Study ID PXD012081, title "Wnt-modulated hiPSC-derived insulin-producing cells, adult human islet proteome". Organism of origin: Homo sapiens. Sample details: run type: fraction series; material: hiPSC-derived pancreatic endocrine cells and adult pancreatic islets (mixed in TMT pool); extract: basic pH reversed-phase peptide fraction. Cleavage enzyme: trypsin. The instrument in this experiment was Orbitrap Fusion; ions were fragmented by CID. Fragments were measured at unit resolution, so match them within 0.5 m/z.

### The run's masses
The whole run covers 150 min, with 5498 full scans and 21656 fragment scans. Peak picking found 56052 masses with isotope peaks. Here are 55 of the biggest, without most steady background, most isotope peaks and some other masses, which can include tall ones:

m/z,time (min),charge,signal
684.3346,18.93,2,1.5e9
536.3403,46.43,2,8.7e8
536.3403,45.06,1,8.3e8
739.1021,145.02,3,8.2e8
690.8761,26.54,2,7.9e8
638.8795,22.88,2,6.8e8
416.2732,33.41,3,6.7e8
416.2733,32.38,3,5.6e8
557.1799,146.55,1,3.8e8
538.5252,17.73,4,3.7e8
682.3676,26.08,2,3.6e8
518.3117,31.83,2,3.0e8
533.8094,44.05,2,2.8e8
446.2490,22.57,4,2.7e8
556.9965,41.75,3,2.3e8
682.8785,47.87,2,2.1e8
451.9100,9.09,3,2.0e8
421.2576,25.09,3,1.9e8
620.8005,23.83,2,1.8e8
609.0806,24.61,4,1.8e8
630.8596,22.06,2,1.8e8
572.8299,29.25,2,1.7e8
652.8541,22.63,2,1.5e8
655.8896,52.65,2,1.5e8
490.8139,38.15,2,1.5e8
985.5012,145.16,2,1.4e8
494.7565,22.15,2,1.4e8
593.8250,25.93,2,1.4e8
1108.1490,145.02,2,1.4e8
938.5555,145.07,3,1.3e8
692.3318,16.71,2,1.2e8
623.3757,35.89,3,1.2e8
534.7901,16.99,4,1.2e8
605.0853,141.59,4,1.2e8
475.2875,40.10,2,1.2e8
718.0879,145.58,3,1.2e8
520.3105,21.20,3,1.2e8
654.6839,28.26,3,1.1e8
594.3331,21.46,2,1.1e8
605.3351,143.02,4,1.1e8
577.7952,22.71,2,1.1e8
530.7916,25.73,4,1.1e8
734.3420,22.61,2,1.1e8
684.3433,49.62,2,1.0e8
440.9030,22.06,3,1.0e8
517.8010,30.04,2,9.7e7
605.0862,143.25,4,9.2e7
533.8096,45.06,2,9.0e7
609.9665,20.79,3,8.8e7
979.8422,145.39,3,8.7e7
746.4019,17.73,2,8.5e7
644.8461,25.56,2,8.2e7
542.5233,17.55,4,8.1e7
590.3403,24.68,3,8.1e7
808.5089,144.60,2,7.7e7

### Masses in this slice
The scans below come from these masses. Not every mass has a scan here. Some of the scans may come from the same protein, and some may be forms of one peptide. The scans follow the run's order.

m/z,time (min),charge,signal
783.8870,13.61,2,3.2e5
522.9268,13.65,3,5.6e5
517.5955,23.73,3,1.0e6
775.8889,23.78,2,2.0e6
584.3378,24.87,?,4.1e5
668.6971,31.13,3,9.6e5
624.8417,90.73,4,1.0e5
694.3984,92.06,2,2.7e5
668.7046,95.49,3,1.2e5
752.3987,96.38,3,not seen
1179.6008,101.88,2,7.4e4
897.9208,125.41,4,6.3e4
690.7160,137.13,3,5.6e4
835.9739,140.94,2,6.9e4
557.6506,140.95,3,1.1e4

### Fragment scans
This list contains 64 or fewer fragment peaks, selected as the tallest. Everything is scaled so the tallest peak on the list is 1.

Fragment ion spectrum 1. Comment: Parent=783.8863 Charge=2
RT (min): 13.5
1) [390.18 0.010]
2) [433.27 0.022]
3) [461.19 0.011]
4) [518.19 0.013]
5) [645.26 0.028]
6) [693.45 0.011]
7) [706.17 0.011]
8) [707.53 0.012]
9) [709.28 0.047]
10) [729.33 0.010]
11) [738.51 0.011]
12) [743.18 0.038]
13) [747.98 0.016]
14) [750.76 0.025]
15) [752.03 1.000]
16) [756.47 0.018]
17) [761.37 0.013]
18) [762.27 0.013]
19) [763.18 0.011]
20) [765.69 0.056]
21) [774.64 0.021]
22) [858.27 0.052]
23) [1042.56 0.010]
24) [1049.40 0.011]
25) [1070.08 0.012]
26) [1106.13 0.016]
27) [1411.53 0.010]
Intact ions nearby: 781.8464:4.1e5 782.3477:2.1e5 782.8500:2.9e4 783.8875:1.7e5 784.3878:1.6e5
First choice: (tmt)-C(cam)AGPQDM(ox)EGK(tmt)
How sure: good
Ion assignments:
433.27,y_2
461.19,b_2
518.19,b_3
709.28,y_4
743.18,b_5
774.64,precursor-H2O 2+
858.27,b_6

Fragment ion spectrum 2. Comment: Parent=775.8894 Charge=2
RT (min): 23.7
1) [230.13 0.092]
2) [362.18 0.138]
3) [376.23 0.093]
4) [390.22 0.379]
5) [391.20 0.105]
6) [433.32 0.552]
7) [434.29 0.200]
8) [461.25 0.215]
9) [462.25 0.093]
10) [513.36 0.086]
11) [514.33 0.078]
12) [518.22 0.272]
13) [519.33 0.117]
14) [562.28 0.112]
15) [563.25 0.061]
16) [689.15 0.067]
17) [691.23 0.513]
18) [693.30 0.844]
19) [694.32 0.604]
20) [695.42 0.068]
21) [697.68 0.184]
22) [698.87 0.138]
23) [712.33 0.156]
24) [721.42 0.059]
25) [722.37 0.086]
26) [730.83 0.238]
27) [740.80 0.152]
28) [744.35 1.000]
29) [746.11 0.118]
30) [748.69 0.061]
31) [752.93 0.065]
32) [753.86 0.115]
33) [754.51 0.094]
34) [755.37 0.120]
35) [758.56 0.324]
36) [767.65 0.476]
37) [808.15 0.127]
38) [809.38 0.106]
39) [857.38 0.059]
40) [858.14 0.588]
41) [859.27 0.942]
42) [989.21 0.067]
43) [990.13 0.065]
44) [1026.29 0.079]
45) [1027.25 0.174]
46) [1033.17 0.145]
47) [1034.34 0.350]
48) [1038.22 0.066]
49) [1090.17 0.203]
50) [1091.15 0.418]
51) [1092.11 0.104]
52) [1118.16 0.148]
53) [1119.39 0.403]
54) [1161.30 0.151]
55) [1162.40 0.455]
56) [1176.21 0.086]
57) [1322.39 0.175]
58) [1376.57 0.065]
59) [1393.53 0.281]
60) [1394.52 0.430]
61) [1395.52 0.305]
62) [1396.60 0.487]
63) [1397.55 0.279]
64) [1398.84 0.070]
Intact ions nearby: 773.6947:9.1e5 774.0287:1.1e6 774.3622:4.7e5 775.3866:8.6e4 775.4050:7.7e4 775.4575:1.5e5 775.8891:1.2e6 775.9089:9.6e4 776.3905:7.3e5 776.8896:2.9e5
Relative to scan 1, this peptide measures about 15.99 Da lighter. Recurring here: scan 1's b_2, b_3, b_6 and y_2. Shifted by that mass: that scan's y_4 to 693.30.
First choice: (tmt)-C(cam)AGPQDMEGK(tmt)
How sure: firm
Ion assignments:
362.18,a_1
376.23,y_1
390.22,b_1
391.20,b_1 isotope
433.32,y_2
434.29,y_2 isotope
461.25,b_2
518.22,b_3
519.33,b_3 isotope
562.28,y_3
693.30,y_4
808.15,y_5
858.14,b_6
989.21,b_7
1161.30,y_9

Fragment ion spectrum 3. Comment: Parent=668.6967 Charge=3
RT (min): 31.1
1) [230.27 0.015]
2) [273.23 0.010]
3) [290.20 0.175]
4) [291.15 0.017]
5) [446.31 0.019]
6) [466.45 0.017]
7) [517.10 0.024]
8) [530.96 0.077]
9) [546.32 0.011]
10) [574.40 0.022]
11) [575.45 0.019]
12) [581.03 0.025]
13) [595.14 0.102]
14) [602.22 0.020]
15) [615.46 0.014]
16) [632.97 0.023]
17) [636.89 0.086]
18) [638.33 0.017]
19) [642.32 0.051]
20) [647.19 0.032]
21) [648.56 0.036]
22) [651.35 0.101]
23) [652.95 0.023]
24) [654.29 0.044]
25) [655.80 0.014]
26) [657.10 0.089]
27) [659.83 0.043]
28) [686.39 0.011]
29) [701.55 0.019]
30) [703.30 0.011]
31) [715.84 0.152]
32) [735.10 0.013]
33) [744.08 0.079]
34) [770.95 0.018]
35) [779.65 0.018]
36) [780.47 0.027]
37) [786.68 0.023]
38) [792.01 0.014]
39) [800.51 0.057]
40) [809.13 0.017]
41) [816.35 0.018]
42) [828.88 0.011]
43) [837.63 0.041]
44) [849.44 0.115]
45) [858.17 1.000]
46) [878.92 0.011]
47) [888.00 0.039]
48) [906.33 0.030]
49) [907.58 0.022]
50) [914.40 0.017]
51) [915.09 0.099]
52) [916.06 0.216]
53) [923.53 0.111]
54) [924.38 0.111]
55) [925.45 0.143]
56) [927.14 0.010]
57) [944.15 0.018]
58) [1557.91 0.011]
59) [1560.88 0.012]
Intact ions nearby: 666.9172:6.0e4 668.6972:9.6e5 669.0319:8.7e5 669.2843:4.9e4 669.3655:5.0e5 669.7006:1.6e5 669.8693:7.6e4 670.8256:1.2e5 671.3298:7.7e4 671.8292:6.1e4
First choice: (tmt)-TNEK(tmt)EQLQGLN(deam)DR
How sure: firm
Ion assignments:
290.20,y_2
530.96,b_5 2+
574.40,b_3
595.14,b_6 2+
642.32,b_7-H2O 2+
651.35,b_7 2+
703.30,y_6
715.84,y_10 2+ or b_8 2+
744.08,b_9 2+
780.47,y_11 2+
800.51,b_10 2+
837.63,y_12 2+
849.44,b_11-NH3 2+ or b_11-H2O 2+
858.17,b_11 2+
906.33,b_12-H2O 2+

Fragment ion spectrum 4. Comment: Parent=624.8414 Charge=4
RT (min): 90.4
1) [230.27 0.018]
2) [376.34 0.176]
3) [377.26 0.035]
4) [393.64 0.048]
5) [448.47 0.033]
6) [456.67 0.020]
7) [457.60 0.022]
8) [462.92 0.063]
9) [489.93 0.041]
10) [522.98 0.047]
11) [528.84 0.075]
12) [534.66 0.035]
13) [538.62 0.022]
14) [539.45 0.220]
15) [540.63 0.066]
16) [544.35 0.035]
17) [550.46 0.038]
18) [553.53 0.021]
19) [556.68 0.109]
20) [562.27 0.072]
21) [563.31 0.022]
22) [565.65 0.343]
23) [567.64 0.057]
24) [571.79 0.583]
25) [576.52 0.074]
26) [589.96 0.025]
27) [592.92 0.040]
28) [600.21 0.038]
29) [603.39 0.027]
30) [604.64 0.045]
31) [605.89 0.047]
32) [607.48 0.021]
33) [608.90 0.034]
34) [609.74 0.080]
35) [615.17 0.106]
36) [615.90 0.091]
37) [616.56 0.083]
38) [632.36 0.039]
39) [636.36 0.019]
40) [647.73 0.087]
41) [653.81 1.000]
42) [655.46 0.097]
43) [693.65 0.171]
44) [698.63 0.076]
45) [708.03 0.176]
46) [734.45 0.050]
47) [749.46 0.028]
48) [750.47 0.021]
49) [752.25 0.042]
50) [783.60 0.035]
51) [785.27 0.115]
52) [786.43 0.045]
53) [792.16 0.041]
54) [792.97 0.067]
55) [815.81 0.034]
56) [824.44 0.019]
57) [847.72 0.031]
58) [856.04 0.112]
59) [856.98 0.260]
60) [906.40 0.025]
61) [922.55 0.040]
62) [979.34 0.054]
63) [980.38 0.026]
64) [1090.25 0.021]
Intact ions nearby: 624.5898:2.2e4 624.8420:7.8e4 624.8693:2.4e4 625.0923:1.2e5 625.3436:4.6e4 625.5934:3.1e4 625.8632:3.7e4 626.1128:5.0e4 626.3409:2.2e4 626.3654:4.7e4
First choice: (tmt)-NLPVNFEVARESGPPHM(ox)K(tmt)
How sure: good
Ion assignments:
376.34,y_1
377.26,y_1 isotope
607.48,b_9 2+
708.03,b_17 3+
749.46,b_5-H2O
792.16,y_12 2+
922.55,y_14 2+

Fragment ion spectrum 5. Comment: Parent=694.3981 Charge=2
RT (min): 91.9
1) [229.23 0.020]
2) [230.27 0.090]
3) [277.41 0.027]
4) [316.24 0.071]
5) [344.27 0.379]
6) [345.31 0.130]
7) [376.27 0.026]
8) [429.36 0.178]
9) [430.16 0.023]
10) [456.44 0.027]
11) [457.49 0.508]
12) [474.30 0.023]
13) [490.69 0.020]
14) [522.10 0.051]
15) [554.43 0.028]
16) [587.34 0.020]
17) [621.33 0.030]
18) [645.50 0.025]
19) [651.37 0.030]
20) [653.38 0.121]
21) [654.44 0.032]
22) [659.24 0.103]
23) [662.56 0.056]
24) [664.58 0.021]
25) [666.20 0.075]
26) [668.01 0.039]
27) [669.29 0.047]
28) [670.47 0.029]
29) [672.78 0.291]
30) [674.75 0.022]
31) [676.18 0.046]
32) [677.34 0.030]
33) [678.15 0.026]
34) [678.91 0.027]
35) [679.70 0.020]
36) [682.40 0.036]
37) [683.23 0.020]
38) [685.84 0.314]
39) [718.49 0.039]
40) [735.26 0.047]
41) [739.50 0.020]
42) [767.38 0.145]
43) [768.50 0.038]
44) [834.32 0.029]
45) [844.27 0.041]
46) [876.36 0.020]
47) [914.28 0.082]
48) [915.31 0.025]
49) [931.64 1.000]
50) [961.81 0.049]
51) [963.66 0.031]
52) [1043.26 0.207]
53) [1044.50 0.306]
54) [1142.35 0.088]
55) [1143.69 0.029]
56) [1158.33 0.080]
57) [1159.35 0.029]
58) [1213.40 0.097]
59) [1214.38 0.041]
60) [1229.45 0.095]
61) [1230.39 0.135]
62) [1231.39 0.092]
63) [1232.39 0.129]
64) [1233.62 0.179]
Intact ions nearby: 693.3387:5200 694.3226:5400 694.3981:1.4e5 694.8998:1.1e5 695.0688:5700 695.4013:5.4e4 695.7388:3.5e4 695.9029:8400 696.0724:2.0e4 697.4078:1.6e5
First choice: (tmt)-NLPVNFEVAR
How sure: firm
Ion assignments:
316.24,a_1
344.27,b_1
429.36,a_2
457.49,b_2 or y_8-H2O 2+
474.30,y_4
554.43,b_3
621.33,y_5
653.38,b_4
654.44,b_4 isotope
735.26,y_6
739.50,a_5
767.38,b_5
768.50,b_5 isotope
834.32,y_7
914.28,b_6 or y_8-NH3
931.64,y_8
1043.26,b_7
1044.50,y_9
1142.35,b_8
1213.40,b_9
1214.38,b_9 isotope

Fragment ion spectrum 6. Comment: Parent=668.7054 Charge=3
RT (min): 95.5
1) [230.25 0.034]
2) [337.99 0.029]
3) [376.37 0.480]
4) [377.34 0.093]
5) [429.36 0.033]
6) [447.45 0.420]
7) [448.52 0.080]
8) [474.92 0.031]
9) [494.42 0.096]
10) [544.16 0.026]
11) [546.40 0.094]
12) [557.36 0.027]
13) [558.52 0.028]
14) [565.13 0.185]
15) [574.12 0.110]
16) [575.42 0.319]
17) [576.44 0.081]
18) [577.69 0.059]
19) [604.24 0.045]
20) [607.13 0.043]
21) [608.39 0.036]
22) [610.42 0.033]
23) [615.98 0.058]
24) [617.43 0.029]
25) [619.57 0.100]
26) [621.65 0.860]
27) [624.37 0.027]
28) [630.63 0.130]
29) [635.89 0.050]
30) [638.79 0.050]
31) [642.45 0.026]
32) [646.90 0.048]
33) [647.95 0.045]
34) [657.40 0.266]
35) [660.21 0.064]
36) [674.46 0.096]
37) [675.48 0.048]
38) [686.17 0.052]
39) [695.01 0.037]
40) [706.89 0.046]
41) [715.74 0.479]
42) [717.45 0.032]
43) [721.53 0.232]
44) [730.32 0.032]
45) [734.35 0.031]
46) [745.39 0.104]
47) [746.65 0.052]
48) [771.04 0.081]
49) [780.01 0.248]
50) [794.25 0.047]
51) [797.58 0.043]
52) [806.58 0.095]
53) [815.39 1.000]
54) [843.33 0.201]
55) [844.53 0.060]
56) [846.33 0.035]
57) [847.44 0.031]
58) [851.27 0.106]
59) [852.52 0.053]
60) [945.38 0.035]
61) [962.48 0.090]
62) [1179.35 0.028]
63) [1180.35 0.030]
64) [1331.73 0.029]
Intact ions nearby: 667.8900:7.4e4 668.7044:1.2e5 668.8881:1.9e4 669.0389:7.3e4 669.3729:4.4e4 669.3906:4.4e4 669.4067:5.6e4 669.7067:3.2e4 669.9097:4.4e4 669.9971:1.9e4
First choice: (tmt)-FEC(cam)QGPPTLAVQAK(tmt)
How sure: firm
Ion assignments:
337.99,y_4 2+
376.37,y_1
429.36,y_2-H2O
447.45,y_2
448.52,y_2 isotope
557.36,y_3-H2O
565.13,b_8-H2O 2+
574.12,b_8 2+
575.42,y_3
576.44,y_3 isotope
577.69,y_9 2+
621.65,b_9-H2O 2+
630.63,b_9 2+
674.46,y_4
675.48,y_4 isotope
715.74,b_11 2+
745.39,y_5
794.25,b_4
815.39,b_13 2+
851.27,b_5

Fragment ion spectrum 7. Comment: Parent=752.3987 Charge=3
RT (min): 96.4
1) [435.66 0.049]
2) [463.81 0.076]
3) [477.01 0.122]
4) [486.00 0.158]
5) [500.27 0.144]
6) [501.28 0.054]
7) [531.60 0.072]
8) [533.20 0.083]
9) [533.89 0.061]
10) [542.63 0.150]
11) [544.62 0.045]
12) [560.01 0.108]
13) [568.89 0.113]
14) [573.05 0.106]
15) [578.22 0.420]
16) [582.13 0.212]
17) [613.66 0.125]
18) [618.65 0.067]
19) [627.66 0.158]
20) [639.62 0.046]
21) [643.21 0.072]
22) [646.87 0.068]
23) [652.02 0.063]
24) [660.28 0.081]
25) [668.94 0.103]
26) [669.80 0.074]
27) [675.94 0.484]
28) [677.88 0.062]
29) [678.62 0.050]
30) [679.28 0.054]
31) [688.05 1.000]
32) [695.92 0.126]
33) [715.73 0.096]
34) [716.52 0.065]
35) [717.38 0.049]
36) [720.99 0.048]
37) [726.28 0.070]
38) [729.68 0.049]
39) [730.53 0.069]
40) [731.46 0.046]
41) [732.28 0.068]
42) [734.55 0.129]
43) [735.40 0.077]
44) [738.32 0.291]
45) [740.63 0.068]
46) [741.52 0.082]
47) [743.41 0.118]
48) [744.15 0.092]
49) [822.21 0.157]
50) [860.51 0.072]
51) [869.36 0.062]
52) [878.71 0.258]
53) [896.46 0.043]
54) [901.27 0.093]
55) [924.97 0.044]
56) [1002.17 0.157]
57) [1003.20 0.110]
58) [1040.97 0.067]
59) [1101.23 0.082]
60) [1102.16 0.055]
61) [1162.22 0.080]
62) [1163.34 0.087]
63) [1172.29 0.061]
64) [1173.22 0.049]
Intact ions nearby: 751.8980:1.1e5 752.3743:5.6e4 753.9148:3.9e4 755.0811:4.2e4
First choice: (tmt)-TQIC(cam)HTLAVTC(cam)QLPIDR
How sure: firm
Ion assignments:
486.00,b_6 2+
500.27,y_4
501.28,y_4 isotope
568.89,b_8-H2O 2+
578.22,b_8 2+
627.66,b_9 2+
643.21,y_11 2+
668.94,b_10-H2O 2+
677.88,b_10 2+
732.28,b_4
741.52,y_6
822.21,b_12 2+
869.36,b_5
878.71,b_13 2+
901.27,y_7
1040.97,b_16 2+

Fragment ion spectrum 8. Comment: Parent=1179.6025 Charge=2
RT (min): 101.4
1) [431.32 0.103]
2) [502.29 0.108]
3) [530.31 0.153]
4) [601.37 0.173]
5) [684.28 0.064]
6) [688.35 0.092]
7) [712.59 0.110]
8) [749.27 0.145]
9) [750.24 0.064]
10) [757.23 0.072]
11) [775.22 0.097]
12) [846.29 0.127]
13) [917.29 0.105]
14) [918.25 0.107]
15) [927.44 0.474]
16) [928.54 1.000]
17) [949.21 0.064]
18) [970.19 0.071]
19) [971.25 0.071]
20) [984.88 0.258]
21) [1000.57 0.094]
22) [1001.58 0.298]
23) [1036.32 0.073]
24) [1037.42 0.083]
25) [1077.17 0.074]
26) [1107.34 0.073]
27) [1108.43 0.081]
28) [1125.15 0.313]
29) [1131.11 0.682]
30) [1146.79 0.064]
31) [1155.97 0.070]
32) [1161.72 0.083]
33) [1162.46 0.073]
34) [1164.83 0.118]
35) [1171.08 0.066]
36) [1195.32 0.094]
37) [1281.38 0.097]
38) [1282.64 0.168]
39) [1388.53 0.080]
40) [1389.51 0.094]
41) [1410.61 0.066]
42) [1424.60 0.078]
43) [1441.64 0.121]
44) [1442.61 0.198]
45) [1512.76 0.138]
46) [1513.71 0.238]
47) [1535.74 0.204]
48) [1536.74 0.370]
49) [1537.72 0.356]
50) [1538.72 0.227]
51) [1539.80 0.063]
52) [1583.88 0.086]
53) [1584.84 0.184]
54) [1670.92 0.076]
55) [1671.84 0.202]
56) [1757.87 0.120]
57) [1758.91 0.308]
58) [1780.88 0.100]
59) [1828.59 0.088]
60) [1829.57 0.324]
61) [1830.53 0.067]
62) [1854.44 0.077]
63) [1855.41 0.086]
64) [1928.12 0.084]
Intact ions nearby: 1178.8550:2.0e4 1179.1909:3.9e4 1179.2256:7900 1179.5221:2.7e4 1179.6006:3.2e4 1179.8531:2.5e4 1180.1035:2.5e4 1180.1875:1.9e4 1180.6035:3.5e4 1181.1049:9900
First choice: (tmt)-SNVASSAAC(cam)SSASSLGLGLAYR
How sure: firm
Ion assignments:
431.32,b_2
502.29,a_3
530.31,b_3
601.37,b_4
688.35,b_5
712.59,y_14-H2O 2+
1424.60,y_14-NH3
1441.64,y_14
1512.76,y_15
1583.88,y_16
1670.92,y_17
1757.87,y_18
1928.12,y_20

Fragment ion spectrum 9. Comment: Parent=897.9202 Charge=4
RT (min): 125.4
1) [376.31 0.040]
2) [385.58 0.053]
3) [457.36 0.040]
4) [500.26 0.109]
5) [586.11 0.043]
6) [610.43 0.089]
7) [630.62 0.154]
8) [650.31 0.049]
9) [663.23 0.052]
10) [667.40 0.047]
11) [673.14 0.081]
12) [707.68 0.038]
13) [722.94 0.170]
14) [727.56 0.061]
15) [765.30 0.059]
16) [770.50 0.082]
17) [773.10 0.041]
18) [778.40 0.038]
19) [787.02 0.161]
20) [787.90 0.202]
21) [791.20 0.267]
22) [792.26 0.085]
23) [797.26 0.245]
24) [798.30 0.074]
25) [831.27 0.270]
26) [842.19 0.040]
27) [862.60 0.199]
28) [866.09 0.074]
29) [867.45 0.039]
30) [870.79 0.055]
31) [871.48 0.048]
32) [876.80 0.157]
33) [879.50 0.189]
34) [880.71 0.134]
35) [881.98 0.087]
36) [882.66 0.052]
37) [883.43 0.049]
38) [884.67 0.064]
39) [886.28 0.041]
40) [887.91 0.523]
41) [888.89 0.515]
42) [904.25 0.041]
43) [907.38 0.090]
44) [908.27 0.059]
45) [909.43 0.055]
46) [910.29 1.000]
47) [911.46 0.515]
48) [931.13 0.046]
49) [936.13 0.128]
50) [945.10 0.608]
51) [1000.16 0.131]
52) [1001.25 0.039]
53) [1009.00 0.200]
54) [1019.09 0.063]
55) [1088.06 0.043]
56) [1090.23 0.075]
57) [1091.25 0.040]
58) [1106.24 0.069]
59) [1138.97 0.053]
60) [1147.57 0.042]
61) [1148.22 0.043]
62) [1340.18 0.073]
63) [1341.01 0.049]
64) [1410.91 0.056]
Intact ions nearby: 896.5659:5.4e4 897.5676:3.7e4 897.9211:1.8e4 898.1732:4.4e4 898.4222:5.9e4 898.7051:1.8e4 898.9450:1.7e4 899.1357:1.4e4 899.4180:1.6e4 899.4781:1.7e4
First choice: (tmt)-EQYFIPGTEDYQLNSEC(cam)N(deam)SDVVC(cam)PHK(tmt)
How sure: fair
Other possibilities: (tmt)-EQYFIPGTEDYQLN(deam)SEC(cam)NSDVVC(cam)PHK(tmt) [speculative]
The peaks do not settle the modification site.
Ion assignments for the first candidate:
376.31,y_1
610.43,y_3
630.62,y_14 3+
650.31,b_3
673.14,y_15 3+
770.50,y_4
787.02,b_11 2+
787.90,y_11 2+
797.26,b_4
798.30,b_4 isotope
831.27,y_12 2+
879.50,y_13-H2O 2+
887.91,y_21-H2O 3+ or y_13 2+
907.38,b_13 2+
910.29,b_5
911.46,b_5 isotope
936.13,y_14-H2O 2+
945.10,y_14 2+
1000.16,y_15-H2O 2+
1009.00,y_15 2+
1147.57,b_8-H2O
1148.22,y_17 2+
1340.18,y_21 2+

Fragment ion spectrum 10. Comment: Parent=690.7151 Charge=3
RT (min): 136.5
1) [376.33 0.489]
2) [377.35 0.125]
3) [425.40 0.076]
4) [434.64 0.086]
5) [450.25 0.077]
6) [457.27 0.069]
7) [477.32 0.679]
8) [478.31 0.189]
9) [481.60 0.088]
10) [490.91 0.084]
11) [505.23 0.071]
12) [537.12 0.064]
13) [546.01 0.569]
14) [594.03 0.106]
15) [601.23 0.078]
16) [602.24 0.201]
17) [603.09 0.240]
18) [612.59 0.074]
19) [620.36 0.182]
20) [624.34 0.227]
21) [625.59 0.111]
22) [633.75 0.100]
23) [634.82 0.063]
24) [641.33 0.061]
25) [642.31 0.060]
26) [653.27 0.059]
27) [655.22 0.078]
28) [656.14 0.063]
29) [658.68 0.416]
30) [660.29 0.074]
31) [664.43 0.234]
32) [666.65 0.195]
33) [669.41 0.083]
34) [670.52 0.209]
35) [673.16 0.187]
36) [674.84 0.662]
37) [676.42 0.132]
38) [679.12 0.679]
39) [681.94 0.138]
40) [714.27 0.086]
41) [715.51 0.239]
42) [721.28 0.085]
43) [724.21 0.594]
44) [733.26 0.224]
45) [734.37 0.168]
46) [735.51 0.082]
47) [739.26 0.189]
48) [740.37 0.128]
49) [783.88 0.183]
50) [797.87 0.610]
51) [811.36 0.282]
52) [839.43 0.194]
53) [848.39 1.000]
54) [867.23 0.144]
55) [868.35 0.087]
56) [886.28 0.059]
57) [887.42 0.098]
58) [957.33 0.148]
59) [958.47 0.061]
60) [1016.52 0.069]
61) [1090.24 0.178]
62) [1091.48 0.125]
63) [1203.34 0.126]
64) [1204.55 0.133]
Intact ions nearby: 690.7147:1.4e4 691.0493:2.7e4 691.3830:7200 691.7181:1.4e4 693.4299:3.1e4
First choice: (tmt)-NLYINNELQDFTK(tmt)
How sure: firm
Ion assignments:
376.33,y_1
377.35,y_1 isotope
457.27,b_2
477.32,y_2
478.31,y_2 isotope
481.60,b_6 2+ or y_6-H2O 2+
490.91,y_6 2+
546.01,b_7 2+
602.24,b_8 2+ or b_3-H2O
612.59,y_8 2+
620.36,b_3
624.34,y_3
660.29,y_9-H2O 2+
666.65,b_9 2+
669.41,y_9 2+
721.28,y_4-H2O
724.21,b_10 2+
733.26,b_4
739.26,y_4
797.87,b_11 2+
848.39,b_12 2+
867.23,y_5
868.35,y_5 isotope

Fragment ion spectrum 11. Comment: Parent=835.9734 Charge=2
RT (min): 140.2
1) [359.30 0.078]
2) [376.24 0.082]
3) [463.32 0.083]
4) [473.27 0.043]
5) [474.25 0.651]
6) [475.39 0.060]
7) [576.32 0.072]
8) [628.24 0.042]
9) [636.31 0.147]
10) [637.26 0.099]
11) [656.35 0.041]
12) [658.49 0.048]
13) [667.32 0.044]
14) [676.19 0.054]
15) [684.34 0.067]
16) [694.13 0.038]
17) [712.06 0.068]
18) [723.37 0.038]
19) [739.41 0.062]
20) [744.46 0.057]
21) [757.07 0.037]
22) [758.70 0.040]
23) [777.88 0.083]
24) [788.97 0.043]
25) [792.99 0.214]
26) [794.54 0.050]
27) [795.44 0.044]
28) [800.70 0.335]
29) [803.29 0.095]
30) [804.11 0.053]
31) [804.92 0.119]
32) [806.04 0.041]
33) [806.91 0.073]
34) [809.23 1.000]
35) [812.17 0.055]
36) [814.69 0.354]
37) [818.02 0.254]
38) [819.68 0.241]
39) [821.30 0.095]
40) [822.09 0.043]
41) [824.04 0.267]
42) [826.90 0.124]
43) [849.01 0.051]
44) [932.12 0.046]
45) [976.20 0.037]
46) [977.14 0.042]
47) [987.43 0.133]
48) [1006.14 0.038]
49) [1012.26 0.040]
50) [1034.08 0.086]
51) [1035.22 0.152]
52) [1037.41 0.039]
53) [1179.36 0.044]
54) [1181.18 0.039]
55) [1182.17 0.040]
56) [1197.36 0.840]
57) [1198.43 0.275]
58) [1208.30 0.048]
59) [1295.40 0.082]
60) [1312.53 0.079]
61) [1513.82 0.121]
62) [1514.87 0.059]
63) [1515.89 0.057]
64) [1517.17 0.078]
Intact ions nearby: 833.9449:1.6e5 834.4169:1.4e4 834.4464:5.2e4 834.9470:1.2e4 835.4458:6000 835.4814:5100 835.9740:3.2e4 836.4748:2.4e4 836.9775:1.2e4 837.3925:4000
First choice: (tmt)-EDPIFTYLSK(tmt)
How sure: firm
Ion assignments:
376.24,y_1
463.32,y_2
474.25,b_2
475.39,b_2 isotope
576.32,y_3
656.35,a_4
684.34,b_4
739.41,y_4
803.29,a_5
826.90,precursor-H2O 2+
987.43,y_6
1197.36,y_8
1198.43,y_8 isotope
1295.40,b_9
1312.53,y_9

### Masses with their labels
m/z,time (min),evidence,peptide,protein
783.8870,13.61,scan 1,(tmt)-C(cam)AGPQDM(ox)EGK(tmt),SLIT1
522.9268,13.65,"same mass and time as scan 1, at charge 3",(tmt)-C(cam)AGPQDM(ox)EGK(tmt),SLIT1
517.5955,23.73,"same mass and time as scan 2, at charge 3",(tmt)-C(cam)AGPQDMEGK(tmt),SLIT1
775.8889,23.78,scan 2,(tmt)-C(cam)AGPQDMEGK(tmt),SLIT1
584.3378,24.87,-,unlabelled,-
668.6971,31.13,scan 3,(tmt)-TNEK(tmt)EQLQGLN(deam)DR,INA
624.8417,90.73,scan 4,(tmt)-NLPVNFEVARESGPPHM(ox)K(tmt),STAU1
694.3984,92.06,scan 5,(tmt)-NLPVNFEVAR,STAU1
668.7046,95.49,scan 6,(tmt)-FEC(cam)QGPPTLAVQAK(tmt),SLIT1
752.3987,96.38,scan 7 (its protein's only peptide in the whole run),(tmt)-TQIC(cam)HTLAVTC(cam)QLPIDR,RAD51 (rests on one peptide)
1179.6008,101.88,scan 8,(tmt)-SNVASSAAC(cam)SSASSLGLGLAYR,INA
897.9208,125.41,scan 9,(tmt)-EQYFIPGTEDYQLNSEC(cam)N(deam)SDVVC(cam)PHK(tmt) (site uncertain),SLIT1
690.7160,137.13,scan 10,(tmt)-NLYINNELQDFTK(tmt),SLIT1
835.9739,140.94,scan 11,(tmt)-EDPIFTYLSK(tmt),TTC17
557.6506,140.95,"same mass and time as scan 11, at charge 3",(tmt)-EDPIFTYLSK(tmt),TTC17

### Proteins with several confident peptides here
- Scans 1, 2, 6, 9 and 10: 4 peptides of Slit homolog 1 protein (SLIT1, O75093). These scans cover residues 491-516, 893-902, 912-925 and 1316-1328 of its 1534 residues.
- Scans 3 and 8: 2 peptides of Alpha-internexin (INA, Q16352). These scans cover residues 46-67 and 92-104 of its 499 residues.
- Scans 4 and 5: 2 peptides of Double-stranded RNA-binding protein Staufen homolog 1 (STAU1, O95793). These scans cover residues 197-214 of its 577 residues.